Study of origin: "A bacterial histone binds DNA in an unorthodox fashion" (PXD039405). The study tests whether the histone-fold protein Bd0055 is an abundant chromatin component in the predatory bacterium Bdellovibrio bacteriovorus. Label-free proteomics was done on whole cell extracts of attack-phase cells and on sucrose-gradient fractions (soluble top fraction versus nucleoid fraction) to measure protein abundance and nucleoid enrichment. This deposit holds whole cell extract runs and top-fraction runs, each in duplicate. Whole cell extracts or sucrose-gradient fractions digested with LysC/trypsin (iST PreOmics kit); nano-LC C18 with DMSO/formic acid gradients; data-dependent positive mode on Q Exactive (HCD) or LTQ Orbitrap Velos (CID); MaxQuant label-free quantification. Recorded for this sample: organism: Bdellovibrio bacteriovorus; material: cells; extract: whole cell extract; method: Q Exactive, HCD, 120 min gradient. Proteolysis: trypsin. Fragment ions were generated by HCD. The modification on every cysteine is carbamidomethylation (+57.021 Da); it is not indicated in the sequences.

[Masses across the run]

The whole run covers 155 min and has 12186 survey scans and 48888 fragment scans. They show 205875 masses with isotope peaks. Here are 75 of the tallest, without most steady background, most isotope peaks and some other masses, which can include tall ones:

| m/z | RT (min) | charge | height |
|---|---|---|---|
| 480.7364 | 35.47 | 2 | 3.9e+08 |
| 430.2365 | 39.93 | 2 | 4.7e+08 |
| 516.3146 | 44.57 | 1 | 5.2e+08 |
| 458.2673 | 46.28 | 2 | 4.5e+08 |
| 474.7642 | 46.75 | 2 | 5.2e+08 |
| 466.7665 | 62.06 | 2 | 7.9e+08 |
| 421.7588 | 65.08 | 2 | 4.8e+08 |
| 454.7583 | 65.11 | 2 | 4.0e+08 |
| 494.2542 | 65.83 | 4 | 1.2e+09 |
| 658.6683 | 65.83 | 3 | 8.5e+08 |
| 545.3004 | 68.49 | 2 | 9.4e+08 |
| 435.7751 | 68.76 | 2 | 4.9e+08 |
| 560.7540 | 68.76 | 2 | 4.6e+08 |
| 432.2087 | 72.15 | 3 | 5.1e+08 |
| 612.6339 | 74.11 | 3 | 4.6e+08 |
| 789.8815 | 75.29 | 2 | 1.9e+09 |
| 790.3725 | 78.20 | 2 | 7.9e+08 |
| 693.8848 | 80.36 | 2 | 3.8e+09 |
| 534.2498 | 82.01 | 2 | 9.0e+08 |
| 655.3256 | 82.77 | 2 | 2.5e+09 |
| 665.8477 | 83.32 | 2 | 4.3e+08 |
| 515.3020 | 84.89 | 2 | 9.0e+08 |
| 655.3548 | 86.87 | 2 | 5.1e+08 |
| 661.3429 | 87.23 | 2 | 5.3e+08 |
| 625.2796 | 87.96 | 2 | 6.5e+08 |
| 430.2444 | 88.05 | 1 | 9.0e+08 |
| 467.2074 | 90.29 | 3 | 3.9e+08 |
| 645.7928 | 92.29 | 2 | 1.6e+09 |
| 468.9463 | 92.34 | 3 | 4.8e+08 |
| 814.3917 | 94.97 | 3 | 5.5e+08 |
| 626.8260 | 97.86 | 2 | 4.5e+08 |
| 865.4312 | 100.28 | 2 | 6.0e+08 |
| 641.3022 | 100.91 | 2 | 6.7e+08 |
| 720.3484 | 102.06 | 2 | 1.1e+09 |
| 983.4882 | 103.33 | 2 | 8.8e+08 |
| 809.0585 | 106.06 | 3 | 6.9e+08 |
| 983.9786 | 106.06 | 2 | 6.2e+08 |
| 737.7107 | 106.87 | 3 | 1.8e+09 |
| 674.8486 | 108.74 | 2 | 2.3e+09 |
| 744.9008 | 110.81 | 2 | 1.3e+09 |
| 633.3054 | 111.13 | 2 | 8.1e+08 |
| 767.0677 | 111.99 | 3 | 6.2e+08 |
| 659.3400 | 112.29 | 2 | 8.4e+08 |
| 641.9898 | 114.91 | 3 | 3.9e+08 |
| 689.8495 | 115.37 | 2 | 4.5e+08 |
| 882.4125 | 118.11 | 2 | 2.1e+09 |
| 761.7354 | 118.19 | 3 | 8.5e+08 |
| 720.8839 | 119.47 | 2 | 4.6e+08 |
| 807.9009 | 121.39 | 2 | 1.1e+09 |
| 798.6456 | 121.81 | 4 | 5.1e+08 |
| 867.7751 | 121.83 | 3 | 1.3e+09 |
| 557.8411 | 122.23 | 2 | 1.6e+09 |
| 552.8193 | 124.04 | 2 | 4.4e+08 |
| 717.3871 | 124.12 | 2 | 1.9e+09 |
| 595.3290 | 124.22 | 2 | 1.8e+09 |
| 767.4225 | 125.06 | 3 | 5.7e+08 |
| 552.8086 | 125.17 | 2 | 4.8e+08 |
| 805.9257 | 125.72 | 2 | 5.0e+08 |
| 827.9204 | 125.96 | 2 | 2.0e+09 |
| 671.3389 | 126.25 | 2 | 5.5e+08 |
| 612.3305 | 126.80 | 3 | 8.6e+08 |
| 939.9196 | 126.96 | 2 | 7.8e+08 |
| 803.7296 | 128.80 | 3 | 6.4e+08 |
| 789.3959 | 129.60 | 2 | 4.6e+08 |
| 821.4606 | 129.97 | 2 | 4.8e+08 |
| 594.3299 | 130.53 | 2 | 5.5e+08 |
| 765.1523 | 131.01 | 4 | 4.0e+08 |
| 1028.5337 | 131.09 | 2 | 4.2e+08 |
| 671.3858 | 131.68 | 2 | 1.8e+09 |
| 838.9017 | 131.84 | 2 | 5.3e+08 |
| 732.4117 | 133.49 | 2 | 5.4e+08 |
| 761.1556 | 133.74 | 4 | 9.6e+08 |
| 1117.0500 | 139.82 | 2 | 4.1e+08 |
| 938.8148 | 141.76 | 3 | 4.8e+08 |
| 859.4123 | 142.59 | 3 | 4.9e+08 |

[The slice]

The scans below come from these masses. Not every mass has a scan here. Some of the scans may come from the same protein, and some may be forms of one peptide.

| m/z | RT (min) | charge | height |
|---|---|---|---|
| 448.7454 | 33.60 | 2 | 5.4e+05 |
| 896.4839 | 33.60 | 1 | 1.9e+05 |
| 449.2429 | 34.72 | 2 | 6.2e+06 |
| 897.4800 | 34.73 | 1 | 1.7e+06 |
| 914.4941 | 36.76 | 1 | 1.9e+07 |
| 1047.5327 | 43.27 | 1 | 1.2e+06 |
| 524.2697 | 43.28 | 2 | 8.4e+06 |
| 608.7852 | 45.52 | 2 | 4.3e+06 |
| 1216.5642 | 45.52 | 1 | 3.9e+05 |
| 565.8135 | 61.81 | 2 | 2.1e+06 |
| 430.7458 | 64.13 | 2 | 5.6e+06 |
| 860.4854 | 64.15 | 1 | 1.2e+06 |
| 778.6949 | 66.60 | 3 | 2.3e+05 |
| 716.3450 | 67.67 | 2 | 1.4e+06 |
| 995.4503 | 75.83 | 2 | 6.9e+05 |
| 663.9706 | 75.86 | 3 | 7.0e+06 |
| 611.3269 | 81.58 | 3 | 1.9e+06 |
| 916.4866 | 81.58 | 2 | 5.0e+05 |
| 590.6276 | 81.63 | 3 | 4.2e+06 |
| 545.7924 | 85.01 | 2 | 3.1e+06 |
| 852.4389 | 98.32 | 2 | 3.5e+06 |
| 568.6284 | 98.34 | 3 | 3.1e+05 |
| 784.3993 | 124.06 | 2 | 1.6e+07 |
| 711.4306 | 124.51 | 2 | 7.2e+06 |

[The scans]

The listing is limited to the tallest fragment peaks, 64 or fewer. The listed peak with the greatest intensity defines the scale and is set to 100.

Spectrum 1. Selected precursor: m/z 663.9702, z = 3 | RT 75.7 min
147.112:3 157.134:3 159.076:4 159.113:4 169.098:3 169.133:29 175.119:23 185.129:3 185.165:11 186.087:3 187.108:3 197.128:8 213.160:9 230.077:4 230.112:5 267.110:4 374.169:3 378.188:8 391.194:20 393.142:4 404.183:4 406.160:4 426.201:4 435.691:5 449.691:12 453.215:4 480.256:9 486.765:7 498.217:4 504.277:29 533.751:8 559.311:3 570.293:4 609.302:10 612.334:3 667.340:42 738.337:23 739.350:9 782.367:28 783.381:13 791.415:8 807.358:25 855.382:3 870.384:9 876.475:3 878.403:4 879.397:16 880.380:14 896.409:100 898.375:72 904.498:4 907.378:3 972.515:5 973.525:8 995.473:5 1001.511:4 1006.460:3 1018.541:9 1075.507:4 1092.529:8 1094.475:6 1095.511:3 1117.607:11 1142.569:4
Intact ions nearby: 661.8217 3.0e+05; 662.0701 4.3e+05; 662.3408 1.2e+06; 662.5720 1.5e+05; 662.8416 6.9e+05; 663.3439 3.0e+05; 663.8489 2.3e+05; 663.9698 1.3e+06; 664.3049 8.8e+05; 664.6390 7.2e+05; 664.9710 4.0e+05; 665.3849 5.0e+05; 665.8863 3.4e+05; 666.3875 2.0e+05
Proposed peptide: TGAIHEECPVNDYITDR (secure)
Fragment assignments:
m/z 157.134: internal AI-CO
m/z 159.076: b(2)
m/z 169.133: internal PV-CO
m/z 175.119: y(1)
m/z 185.129: internal AI
m/z 197.128: internal PV
m/z 230.077: internal ND
m/z 230.112: b(3)
m/z 267.110: internal HE
m/z 374.169: y(3)-NH3
m/z 391.194: y(3)
m/z 393.142: internal NDY
m/z 426.201: internal PVND
m/z 449.691: b(8)^2
m/z 480.256: b(5)
m/z 498.217: b(9)^2
m/z 504.277: y(4)
m/z 609.302: b(6)
m/z 667.340: y(5)
m/z 738.337: b(7)
m/z 782.367: y(6)
m/z 878.403: y(7)-H2O
m/z 879.397: y(7)-NH3
m/z 896.409: y(7)
m/z 898.375: b(8)
m/z 995.473: y(8)
m/z 1075.507: y(9)-NH3
m/z 1092.529: y(9)
m/z 1094.475: b(10)

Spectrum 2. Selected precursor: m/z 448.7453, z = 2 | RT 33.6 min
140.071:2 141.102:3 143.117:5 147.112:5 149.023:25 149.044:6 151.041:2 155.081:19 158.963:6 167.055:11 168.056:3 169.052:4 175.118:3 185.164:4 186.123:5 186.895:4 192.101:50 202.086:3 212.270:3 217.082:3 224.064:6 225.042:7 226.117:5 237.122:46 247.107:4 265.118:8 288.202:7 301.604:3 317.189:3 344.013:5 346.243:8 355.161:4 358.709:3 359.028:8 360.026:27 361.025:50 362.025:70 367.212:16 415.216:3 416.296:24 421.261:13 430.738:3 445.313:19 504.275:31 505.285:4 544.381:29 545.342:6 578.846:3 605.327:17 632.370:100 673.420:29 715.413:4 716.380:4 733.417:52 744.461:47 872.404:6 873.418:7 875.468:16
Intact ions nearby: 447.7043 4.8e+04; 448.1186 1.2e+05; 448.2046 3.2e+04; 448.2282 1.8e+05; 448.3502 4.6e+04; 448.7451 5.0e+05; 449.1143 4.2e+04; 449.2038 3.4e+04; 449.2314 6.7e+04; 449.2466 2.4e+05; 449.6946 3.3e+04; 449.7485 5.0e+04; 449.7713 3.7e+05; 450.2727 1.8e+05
Proposed peptide: YTSELRK (secure)
Fragment assignments:
m/z 147.112: y(1)
m/z 237.122: a(2)
m/z 247.107: b(2)-H2O
m/z 265.118: b(2)
m/z 367.212: y(6)^2
m/z 416.296: y(3)
m/z 545.342: y(4)
m/z 632.370: y(5)
m/z 715.413: y(6)-H2O
m/z 733.417: y(6)

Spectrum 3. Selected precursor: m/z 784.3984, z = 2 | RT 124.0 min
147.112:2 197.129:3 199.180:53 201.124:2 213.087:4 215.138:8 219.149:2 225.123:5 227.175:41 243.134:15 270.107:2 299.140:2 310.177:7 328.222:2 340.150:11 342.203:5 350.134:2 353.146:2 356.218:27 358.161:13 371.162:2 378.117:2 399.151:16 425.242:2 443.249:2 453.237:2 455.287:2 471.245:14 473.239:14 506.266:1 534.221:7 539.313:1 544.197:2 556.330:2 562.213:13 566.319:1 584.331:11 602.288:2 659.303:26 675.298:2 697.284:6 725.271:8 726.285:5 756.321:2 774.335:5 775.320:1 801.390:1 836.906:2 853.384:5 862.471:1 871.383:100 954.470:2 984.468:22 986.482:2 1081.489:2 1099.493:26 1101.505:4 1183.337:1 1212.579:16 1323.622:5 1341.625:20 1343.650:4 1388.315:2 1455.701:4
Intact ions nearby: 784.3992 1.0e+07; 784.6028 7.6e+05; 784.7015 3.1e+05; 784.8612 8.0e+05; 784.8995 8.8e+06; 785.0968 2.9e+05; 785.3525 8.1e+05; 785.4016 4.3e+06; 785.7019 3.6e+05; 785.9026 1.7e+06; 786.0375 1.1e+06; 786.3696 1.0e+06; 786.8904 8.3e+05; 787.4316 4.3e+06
Proposed peptide: ILELDIPDGEYYK (secure)
Fragment assignments:
m/z 147.112: y(1)
m/z 199.180: a(2)
m/z 213.087: internal PD
m/z 215.138: internal LE-CO
m/z 225.123: internal LE-H2O
m/z 227.175: b(2)
m/z 243.134: internal LE
m/z 270.107: internal PDG
m/z 310.177: y(2)
m/z 328.222: a(3)
m/z 340.150: internal ELD-H2O
m/z 342.203: internal LDI
m/z 350.134: internal GEY
m/z 356.218: b(3)
m/z 358.161: internal ELD
m/z 399.151: internal PDGE
m/z 471.245: internal LELD
m/z 473.239: y(3)
m/z 562.213: internal PDGEY
m/z 566.319: b(5)-H2O
m/z 584.331: b(5)
m/z 602.288: y(4)
m/z 659.303: y(5)
m/z 756.321: y(6)-H2O
m/z 774.335: y(6)
m/z 871.383: y(7)
m/z 984.468: y(8)
m/z 1081.489: y(9)-H2O
m/z 1099.493: y(9)
m/z 1212.579: y(10)
m/z 1323.622: y(11)-H2O
m/z 1341.625: y(11)

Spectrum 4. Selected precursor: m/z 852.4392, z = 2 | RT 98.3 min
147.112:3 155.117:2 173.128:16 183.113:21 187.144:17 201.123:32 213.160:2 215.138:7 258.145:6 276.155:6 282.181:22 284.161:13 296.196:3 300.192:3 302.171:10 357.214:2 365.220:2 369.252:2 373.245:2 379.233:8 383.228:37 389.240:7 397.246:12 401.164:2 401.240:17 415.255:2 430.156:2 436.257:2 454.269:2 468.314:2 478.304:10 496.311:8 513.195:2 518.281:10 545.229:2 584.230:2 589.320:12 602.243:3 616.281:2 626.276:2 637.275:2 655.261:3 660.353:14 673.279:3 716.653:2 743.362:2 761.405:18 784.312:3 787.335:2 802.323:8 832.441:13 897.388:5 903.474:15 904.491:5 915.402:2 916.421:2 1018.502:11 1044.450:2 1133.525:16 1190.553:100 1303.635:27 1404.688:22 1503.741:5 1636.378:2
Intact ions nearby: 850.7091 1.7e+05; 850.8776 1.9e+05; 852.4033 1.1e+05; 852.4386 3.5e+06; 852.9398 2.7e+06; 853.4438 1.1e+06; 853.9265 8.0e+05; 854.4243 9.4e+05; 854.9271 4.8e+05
Proposed peptide: VTVTIGDDAATAAEIEK (secure)
Fragment assignments:
m/z 147.112: y(1)
m/z 173.128: a(2)
m/z 183.113: b(2)-H2O
m/z 187.144: internal TI-CO
m/z 201.123: b(2)
m/z 215.138: internal TI
m/z 258.145: y(2)-H2O
m/z 276.155: y(2)
m/z 282.181: b(3)-H2O
m/z 284.161: internal TVT-H2O
m/z 300.192: b(3)
m/z 302.171: internal TVT
m/z 373.245: a(4)
m/z 383.228: b(4)-H2O
m/z 389.240: y(3)
m/z 401.164: internal IGDD
m/z 401.240: b(4)
m/z 415.255: internal TVTI
m/z 496.311: b(5)-H2O
m/z 518.281: y(4)
m/z 589.320: y(5)
m/z 660.353: y(6)
m/z 761.405: y(7)
m/z 832.441: y(8)
m/z 903.474: y(9)
m/z 1018.502: y(10)
m/z 1133.525: y(11)
m/z 1190.553: y(12)
m/z 1303.635: y(13)
m/z 1404.688: y(14)
m/z 1503.741: y(15)

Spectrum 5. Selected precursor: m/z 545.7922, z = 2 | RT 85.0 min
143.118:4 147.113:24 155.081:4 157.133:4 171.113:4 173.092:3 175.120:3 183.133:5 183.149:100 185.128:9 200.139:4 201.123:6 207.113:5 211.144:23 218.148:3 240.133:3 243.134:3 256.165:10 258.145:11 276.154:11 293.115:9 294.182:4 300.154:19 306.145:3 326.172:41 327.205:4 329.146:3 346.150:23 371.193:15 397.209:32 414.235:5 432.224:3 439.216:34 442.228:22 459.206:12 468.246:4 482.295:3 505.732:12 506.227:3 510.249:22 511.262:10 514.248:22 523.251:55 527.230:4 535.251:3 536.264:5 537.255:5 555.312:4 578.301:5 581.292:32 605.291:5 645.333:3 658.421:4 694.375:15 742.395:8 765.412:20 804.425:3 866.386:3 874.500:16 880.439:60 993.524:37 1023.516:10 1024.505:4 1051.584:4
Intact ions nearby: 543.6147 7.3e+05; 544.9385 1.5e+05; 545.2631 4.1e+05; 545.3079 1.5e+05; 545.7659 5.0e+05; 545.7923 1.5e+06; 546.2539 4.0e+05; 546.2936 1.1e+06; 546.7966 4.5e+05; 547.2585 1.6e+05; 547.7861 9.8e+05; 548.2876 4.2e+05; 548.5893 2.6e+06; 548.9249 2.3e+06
Proposed peptide: PLDAIAAYEK (secure)
Fragment assignments:
m/z 147.113: y(1)
m/z 157.133: internal AI-CO
m/z 183.149: a(2)
m/z 185.128: internal AI
m/z 211.144: b(2)
m/z 256.165: internal AIA
m/z 258.145: y(2)-H2O
m/z 276.154: y(2)
m/z 293.115: internal YE
m/z 300.154: internal LDA
m/z 306.145: internal AAY
m/z 326.172: b(3)
m/z 371.193: internal DAIA
m/z 397.209: b(4)
m/z 439.216: y(3)
m/z 510.249: y(4)
m/z 581.292: y(5)
m/z 694.375: y(6)
m/z 765.412: y(7)
m/z 880.439: y(8)
m/z 993.524: y(9)

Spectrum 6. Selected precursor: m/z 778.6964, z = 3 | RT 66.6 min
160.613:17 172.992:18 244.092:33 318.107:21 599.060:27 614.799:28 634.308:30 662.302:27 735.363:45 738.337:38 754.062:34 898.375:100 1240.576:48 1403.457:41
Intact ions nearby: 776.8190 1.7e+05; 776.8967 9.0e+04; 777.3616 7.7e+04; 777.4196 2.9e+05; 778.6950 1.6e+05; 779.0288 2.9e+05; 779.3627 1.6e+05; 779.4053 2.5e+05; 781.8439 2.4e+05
Relative to scan 1, this peptide measures about 344.18 Da heavier. The peaks in common include scan 1's b(7) and b(8). Shifted by that mass: that scan's y(3) to 735.363 (y(6) here), y(7) to 1240.576 (y(10) here).
Proposed peptide: TGAIHEECPVNDYITDRESK (probable)
Fragment assignments:
m/z 634.308: y(5)
m/z 735.363: y(6)
m/z 738.337: b(7)
m/z 898.375: b(8)
m/z 1240.576: y(10)

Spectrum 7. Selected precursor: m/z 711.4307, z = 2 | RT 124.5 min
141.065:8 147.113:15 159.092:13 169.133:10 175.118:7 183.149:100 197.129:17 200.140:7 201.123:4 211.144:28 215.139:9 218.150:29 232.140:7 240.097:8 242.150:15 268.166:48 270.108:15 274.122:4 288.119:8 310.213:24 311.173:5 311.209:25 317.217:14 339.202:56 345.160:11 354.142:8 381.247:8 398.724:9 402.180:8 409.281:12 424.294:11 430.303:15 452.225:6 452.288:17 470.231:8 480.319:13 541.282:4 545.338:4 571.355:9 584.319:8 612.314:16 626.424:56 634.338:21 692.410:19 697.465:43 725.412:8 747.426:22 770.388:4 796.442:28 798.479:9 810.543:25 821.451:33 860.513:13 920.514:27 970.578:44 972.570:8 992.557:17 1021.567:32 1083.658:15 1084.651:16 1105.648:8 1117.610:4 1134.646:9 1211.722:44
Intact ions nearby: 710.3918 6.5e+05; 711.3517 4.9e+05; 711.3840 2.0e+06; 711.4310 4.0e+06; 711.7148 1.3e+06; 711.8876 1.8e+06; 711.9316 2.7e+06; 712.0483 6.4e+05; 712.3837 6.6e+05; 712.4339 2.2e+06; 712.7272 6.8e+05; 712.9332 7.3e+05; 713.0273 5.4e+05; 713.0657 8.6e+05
Proposed peptide: PIGALCIAPVLVAK (secure)
Fragment assignments:
m/z 147.113: y(1)
m/z 169.133: internal PV-CO
m/z 183.149: a(2)
m/z 197.129: internal PV
m/z 200.140: y(2)-H2O
m/z 201.123: y(2)-NH3
m/z 211.144: b(2)
m/z 218.150: y(2)
m/z 242.150: internal IGA
m/z 268.166: b(3)
m/z 274.122: internal LC
m/z 310.213: internal PVL
m/z 311.209: a(4)
m/z 317.217: y(3)
m/z 339.202: b(4)
m/z 345.160: internal ALC
m/z 381.247: internal IAPV
m/z 402.180: internal GALC
m/z 409.281: internal PVLV
m/z 424.294: a(5)
m/z 430.303: y(4)
m/z 452.288: b(5)
m/z 480.319: internal PVLVA
m/z 584.319: a(6)
m/z 612.314: b(6)
m/z 626.424: y(6)
m/z 697.465: y(7)
m/z 725.412: b(7)
m/z 796.442: b(8)
m/z 810.543: y(8)
m/z 970.578: y(9)
m/z 992.557: b(10)
m/z 1083.658: y(10)
m/z 1105.648: b(11)
m/z 1211.722: y(12)

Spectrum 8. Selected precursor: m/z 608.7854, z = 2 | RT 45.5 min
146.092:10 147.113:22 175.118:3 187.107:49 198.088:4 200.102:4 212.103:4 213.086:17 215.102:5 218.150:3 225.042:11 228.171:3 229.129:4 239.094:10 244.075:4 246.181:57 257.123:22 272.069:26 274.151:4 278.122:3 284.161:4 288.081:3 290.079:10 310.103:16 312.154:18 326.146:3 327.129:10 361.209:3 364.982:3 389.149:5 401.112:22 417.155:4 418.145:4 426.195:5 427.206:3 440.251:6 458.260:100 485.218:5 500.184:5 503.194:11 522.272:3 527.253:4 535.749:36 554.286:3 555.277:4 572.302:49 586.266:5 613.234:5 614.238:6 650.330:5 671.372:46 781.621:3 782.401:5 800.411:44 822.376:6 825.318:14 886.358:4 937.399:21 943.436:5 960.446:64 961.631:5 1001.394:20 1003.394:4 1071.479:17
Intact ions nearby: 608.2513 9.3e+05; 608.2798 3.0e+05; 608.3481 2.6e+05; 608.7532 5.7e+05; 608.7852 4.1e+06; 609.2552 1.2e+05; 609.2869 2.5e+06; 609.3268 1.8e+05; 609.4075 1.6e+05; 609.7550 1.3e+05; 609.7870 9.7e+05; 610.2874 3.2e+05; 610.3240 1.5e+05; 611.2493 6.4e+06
Proposed peptide: GAQCEVNPDVK (secure)
Fragment assignments:
m/z 147.113: y(1)
m/z 187.107: internal DV-CO
m/z 200.102: internal AQ
m/z 212.103: internal NP
m/z 213.086: internal PD
m/z 215.102: internal DV
m/z 228.171: y(2)-H2O
m/z 229.129: a(3)
m/z 246.181: y(2)
m/z 257.123: b(3)
m/z 272.069: internal CE-H2O
m/z 290.079: internal CE
m/z 312.154: internal PDV
m/z 327.129: internal NPD
m/z 361.209: y(3)
m/z 389.149: internal CEV
m/z 417.155: b(4)
m/z 426.195: internal VNPD
m/z 440.251: y(4)-H2O
m/z 458.260: y(4)
m/z 503.194: internal CEVN
m/z 535.749: y(9)-H2O^2
m/z 555.277: y(5)-NH3
m/z 572.302: y(5)
m/z 671.372: y(6)
m/z 782.401: y(7)-H2O
m/z 800.411: y(7)
m/z 960.446: y(8)
m/z 1071.479: y(9)-NH3

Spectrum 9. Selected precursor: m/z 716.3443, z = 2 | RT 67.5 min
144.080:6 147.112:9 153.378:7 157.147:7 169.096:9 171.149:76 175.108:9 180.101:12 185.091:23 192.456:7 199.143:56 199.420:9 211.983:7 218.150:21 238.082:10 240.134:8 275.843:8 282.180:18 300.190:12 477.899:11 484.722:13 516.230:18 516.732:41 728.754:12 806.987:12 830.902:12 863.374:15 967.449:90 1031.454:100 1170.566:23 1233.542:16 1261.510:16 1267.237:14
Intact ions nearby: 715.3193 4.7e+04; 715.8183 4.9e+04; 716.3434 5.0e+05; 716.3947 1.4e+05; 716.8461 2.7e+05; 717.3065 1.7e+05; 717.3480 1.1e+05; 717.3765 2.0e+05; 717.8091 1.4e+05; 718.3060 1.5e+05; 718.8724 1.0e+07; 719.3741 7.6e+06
Proposed peptide: VVTTPAYM(ox)YGDAK (secure)
Fragment assignments:
m/z 147.112: y(1)
m/z 169.096: internal PA
m/z 171.149: a(2)
m/z 199.143: b(2)
m/z 218.150: y(2)
m/z 282.180: b(3)-H2O
m/z 300.190: b(3)
m/z 516.230: y(9)^2
m/z 863.374: y(7)
m/z 967.449: y(9)-CH4SO
m/z 1031.454: y(9)
m/z 1233.542: y(11)

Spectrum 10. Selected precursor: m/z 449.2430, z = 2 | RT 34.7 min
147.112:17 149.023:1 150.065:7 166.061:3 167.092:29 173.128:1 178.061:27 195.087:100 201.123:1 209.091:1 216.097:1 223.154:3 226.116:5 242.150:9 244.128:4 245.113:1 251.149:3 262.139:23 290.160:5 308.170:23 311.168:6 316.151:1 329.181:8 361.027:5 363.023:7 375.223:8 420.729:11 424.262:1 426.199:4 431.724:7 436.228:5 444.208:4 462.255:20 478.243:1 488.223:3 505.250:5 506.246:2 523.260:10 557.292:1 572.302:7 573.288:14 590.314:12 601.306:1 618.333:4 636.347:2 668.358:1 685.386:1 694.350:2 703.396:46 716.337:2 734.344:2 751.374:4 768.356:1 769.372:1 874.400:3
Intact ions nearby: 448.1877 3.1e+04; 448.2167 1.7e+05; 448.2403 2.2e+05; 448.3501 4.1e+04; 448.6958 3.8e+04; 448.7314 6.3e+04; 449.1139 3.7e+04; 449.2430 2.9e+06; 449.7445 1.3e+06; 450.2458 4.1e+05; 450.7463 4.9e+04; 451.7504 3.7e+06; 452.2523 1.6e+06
Proposed peptide: GHIQSLDK (secure)
Fragment assignments:
m/z 147.112: y(1)
m/z 167.092: a(2)
m/z 173.128: internal SL-CO
m/z 195.087: b(2)
m/z 201.123: internal SL
m/z 216.097: internal QS
m/z 223.154: internal HI-CO
m/z 242.150: internal IQ
m/z 244.128: y(2)-H2O
m/z 245.113: y(2)-NH3
m/z 251.149: internal HI
m/z 262.139: y(2)
m/z 290.160: b(3)-H2O
m/z 308.170: b(3)
m/z 311.168: internal IQS-H2O
m/z 316.151: internal SLD
m/z 329.181: internal IQS
m/z 375.223: y(3)
m/z 420.729: y(7)^2
m/z 436.228: b(4)
m/z 444.208: internal QSLD
m/z 462.255: y(4)
m/z 505.250: b(5)-H2O
m/z 523.260: b(5)
m/z 572.302: y(5)-H2O
m/z 573.288: y(5)-NH3
m/z 590.314: y(5)
m/z 618.333: b(6)-H2O
m/z 636.347: b(6)
m/z 685.386: y(6)-H2O
m/z 703.396: y(6)
m/z 734.344: b(7)-NH3
m/z 751.374: b(7)

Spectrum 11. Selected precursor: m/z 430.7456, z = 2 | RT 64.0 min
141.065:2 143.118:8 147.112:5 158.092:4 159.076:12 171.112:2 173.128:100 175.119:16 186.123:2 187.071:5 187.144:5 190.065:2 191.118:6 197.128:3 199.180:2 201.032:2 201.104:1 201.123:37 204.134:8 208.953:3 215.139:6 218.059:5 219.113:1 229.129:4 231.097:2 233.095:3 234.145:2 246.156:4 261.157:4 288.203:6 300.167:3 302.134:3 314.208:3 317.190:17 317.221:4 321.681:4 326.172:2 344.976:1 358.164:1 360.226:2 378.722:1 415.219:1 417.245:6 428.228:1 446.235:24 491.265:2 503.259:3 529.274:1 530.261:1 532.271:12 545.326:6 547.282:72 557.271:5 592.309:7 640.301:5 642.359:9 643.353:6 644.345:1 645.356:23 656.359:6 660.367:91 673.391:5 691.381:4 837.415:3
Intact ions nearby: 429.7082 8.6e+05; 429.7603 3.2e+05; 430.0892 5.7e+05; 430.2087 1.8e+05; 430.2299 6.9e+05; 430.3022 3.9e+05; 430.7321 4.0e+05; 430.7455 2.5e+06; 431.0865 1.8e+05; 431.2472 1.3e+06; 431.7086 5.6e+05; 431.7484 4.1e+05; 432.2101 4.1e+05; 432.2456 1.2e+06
Proposed peptide: SLLTEAAR (secure)
Fragment assignments:
m/z 158.092: y(1)-NH3
m/z 173.128: a(2)
m/z 175.119: y(1)
m/z 187.144: internal LT-CO
m/z 197.128: internal LT-H2O
m/z 201.123: b(2)
m/z 215.139: internal LT
m/z 229.129: y(2)-NH3
m/z 231.097: internal TE
m/z 246.156: y(2)
m/z 300.167: y(3)-NH3
m/z 302.134: internal TEA
m/z 314.208: b(3)
m/z 317.190: y(3)
m/z 321.681: y(6)-H2O^2
m/z 415.219: internal LTEA
m/z 428.228: y(4)-H2O
m/z 446.235: y(4)
m/z 529.274: y(5)-H2O
m/z 530.261: y(5)-NH3
m/z 547.282: y(5)
m/z 642.359: y(6)-H2O
m/z 660.367: y(6)
Probably co-isolated: GLVTMVNK, 2+, precursor 431.25. Ions: y(1) 147.112, b(2) 171.112, y(2) 261.157, y(3) 360.226, y(4) 491.265, y(5) 592.309, y(6) 691.381

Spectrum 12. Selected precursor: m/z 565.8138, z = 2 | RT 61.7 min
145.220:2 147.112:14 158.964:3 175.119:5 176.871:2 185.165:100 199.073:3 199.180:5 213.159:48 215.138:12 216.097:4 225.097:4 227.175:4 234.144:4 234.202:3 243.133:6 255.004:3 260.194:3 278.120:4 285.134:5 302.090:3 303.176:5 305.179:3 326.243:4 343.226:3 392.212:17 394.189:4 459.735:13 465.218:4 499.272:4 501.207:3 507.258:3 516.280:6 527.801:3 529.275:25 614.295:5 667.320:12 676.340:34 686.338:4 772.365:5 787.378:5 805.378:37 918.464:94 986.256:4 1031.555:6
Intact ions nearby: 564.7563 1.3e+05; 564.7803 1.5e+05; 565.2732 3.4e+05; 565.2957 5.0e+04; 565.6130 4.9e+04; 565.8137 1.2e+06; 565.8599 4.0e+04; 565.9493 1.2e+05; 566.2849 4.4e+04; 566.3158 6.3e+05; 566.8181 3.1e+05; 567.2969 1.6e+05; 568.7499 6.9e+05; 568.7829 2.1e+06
Proposed peptide: VILEFHSASK (secure)
Fragment assignments:
m/z 147.112: y(1)
m/z 185.165: a(2)
m/z 199.180: internal IL-CO
m/z 213.159: b(2)
m/z 215.138: internal LE-CO
m/z 225.097: internal HS
m/z 227.175: internal IL
m/z 234.144: y(2)
m/z 243.133: internal LE
m/z 285.134: internal FH
m/z 305.179: y(3)
m/z 326.243: b(3)
m/z 392.212: y(4)
m/z 394.189: y(7)-H2O^2
m/z 459.735: y(8)^2
m/z 501.207: internal EFHS
m/z 516.280: y(9)^2
m/z 529.275: y(5)
m/z 676.340: y(6)
m/z 787.378: y(7)-H2O
m/z 805.378: y(7)
m/z 918.464: y(8)
m/z 1031.555: y(9)

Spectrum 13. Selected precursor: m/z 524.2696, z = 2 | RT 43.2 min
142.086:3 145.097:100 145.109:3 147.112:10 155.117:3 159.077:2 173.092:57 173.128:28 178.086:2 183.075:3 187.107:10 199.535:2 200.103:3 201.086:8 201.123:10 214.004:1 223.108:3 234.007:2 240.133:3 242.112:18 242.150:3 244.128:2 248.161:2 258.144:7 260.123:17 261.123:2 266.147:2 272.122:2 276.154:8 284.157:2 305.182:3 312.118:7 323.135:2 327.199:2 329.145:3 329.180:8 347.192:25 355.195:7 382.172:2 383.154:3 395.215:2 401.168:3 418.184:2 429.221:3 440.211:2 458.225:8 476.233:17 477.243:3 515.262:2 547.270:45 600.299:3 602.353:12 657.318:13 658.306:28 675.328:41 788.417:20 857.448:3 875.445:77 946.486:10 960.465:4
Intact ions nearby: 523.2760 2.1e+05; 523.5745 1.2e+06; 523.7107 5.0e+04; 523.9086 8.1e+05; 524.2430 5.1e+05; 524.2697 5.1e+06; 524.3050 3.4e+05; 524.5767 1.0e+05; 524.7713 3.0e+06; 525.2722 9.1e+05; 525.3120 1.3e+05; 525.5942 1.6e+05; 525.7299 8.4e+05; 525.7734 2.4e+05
Proposed peptide: TASLQAEAEK (secure)
Fragment assignments:
m/z 145.097: a(2)
m/z 147.112: y(1)
m/z 159.077: internal AS
m/z 173.092: b(2)
m/z 173.128: internal SL-CO
m/z 183.075: internal AE-H2O
m/z 200.103: internal QA
m/z 201.086: internal AE
m/z 201.123: internal SL
m/z 242.112: b(3)-H2O
m/z 242.150: internal LQ
m/z 258.144: y(2)-H2O
m/z 260.123: b(3)
m/z 272.122: internal AEA
m/z 276.154: y(2)
m/z 329.145: internal QAE
m/z 329.180: y(3)-H2O
m/z 347.192: y(3)
m/z 355.195: b(4)-H2O
m/z 401.168: internal AEAE
m/z 429.221: y(8)-H2O^2
m/z 458.225: y(4)-H2O
m/z 476.233: y(4)
m/z 515.262: parent-H2O^2
m/z 547.270: y(5)
m/z 657.318: y(6)-H2O
m/z 658.306: y(6)-NH3
m/z 675.328: y(6)
m/z 788.417: y(7)
m/z 875.445: y(8)
m/z 946.486: y(9)

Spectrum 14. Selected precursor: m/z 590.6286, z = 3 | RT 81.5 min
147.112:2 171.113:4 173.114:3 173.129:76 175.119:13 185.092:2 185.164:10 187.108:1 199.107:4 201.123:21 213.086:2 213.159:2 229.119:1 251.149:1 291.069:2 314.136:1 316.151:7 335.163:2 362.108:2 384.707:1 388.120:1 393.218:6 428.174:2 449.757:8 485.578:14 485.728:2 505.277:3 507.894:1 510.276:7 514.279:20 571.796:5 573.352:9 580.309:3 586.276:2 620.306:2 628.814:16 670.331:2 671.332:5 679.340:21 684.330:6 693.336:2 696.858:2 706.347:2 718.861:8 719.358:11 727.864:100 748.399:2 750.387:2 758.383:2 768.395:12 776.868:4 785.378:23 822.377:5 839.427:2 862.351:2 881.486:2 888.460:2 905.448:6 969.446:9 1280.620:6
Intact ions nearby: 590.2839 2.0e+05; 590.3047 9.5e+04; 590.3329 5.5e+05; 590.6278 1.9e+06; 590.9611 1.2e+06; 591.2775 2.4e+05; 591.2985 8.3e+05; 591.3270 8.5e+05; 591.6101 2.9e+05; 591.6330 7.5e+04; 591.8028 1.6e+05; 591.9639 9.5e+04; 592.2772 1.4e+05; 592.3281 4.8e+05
Proposed peptide: SLDPTNDELPDRIER (secure)
Fragment assignments:
m/z 171.113: internal PT-CO
m/z 173.129: a(2)
m/z 175.119: y(1)
m/z 185.092: internal DP-CO
m/z 199.107: internal PT
m/z 201.123: b(2)
m/z 213.086: internal DP
m/z 229.119: internal LD
m/z 314.136: internal DPT
m/z 316.151: b(3)
m/z 384.707: y(6)-NH3^2
m/z 393.218: y(6)^2
m/z 428.174: internal DPTN
m/z 449.757: y(7)^2
m/z 485.578: y(12)^3
m/z 505.277: y(8)-H2O^2
m/z 514.279: y(8)^2
m/z 571.796: y(9)^2
m/z 573.352: y(4)
m/z 620.306: y(10)-NH3^2
m/z 628.814: y(10)^2
m/z 670.331: y(11)-H2O^2
m/z 679.340: y(11)^2
m/z 718.861: y(12)-H2O^2
m/z 719.358: y(12)-NH3^2
m/z 727.864: y(12)^2
m/z 768.395: y(6)-NH3
m/z 776.868: y(13)-NH3^2
m/z 785.378: y(13)^2
m/z 881.486: y(7)-NH3

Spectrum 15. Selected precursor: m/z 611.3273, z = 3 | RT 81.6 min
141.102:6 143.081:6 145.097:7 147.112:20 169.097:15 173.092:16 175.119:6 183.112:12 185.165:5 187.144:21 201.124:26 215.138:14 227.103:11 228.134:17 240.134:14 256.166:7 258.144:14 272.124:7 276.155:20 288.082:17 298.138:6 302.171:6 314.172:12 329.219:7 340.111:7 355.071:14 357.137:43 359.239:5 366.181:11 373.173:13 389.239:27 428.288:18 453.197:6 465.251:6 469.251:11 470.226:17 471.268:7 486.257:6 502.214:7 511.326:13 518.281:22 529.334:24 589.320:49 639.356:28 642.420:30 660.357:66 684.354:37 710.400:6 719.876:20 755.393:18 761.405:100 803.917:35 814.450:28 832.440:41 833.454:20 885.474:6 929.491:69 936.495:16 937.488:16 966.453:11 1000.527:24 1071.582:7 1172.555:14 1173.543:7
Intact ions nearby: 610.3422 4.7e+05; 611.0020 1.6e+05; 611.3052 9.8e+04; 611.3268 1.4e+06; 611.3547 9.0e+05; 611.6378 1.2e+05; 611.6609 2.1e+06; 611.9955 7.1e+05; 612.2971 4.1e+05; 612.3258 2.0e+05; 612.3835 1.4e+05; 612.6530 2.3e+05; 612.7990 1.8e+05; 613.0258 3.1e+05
Relative to scan 4, this peptide measures about 128.10 Da heavier. The peaks in common include that scan's y(1), y(2), y(3), y(4), y(5), y(6), y(7) and y(8). Moved by the same mass: that scan's b(2) to 329.219 (b(3) here), b(3) to 428.288 (b(4) here), b(4) to 529.334 (b(5) here).
Proposed peptide: KVTVTIGDDAATAAEIEK (secure)
Fragment assignments:
m/z 143.081: internal AA
m/z 145.097: internal AT-CO
m/z 147.112: y(1)
m/z 173.092: internal AT
m/z 183.112: internal VT-H2O
m/z 187.144: internal TI-CO
m/z 201.124: internal VT
m/z 215.138: internal TI
m/z 256.166: b(5)-H2O^2
m/z 258.144: y(2)-H2O
m/z 272.124: internal AAE
m/z 276.155: y(2)
m/z 288.082: internal GDD
m/z 302.171: internal TVT
m/z 314.172: internal AEI
m/z 329.219: b(3)
m/z 373.173: internal TAAE
m/z 389.239: y(3)
m/z 428.288: b(4)
m/z 465.251: b(9)^2
m/z 511.326: b(5)-H2O
m/z 518.281: y(4)
m/z 529.334: b(5)
m/z 589.320: y(5)
m/z 642.420: b(6)
m/z 660.357: y(6)
m/z 761.405: y(7)
m/z 832.440: y(8)
m/z 885.474: y(9)-H2O
m/z 929.491: b(9)
m/z 1000.527: b(10)
m/z 1172.555: y(12)-H2O

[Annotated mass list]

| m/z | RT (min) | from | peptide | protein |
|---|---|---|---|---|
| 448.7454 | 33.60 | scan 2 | YTSELRK | FHA domain-containing protein (Q6MQJ2) |
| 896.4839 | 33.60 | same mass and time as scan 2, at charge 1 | YTSELRK | FHA domain-containing protein (Q6MQJ2) |
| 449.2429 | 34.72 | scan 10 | GHIQSLDK | elb |
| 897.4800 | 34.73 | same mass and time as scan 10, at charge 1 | GHIQSLDK | elb |
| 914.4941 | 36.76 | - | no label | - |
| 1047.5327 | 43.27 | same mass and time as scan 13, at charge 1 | TASLQAEAEK | FHA domain-containing protein (Q6MQJ2) |
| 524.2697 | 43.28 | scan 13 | TASLQAEAEK | FHA domain-containing protein (Q6MQJ2) |
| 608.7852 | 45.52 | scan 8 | GAQCEVNPDVK | elb |
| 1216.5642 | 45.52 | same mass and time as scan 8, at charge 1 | GAQCEVNPDVK | elb |
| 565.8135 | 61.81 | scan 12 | VILEFHSASK | elb |
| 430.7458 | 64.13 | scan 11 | SLLTEAAR | elb |
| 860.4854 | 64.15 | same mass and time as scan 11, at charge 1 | SLLTEAAR | elb |
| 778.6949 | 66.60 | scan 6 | TGAIHEECPVNDYITDRESK | elb |
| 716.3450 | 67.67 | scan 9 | VVTTPAYM(ox)YGDAK | elb |
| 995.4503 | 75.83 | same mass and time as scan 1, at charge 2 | TGAIHEECPVNDYITDR | elb |
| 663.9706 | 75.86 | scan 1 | TGAIHEECPVNDYITDR | elb |
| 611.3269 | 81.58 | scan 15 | KVTVTIGDDAATAAEIEK | elb |
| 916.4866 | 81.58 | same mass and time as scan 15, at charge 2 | KVTVTIGDDAATAAEIEK | elb |
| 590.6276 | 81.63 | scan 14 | SLDPTNDELPDRIER | FHA domain-containing protein (Q6MQJ2) |
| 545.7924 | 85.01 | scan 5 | PLDAIAAYEK | FHA domain-containing protein (Q6MQJ2) |
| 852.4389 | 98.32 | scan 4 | VTVTIGDDAATAAEIEK | elb |
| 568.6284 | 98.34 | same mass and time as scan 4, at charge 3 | VTVTIGDDAATAAEIEK | elb |
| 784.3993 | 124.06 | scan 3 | ILELDIPDGEYYK | FHA domain-containing protein (Q6MQJ2) |
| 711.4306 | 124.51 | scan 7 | PIGALCIAPVLVAK | elb |

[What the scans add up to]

- Scans 1, 4, 6, 7, 8, 9, 10, 11, 12 and 15: 10 peptides of Enhancing lycopene biosynthesis protein 2 (elb, Q6MQ93). These scans cover residues 61-68, 72-79, 107-117, 119-142 and 148-198 of its 217 residues.
- Scans 2, 3, 5, 13 and 14: 5 peptides of FHA domain-containing protein (Bd0474, Q6MQJ2). These scans cover residues 527-536, 567-576, 595-616 and 650-662 of its 674 residues.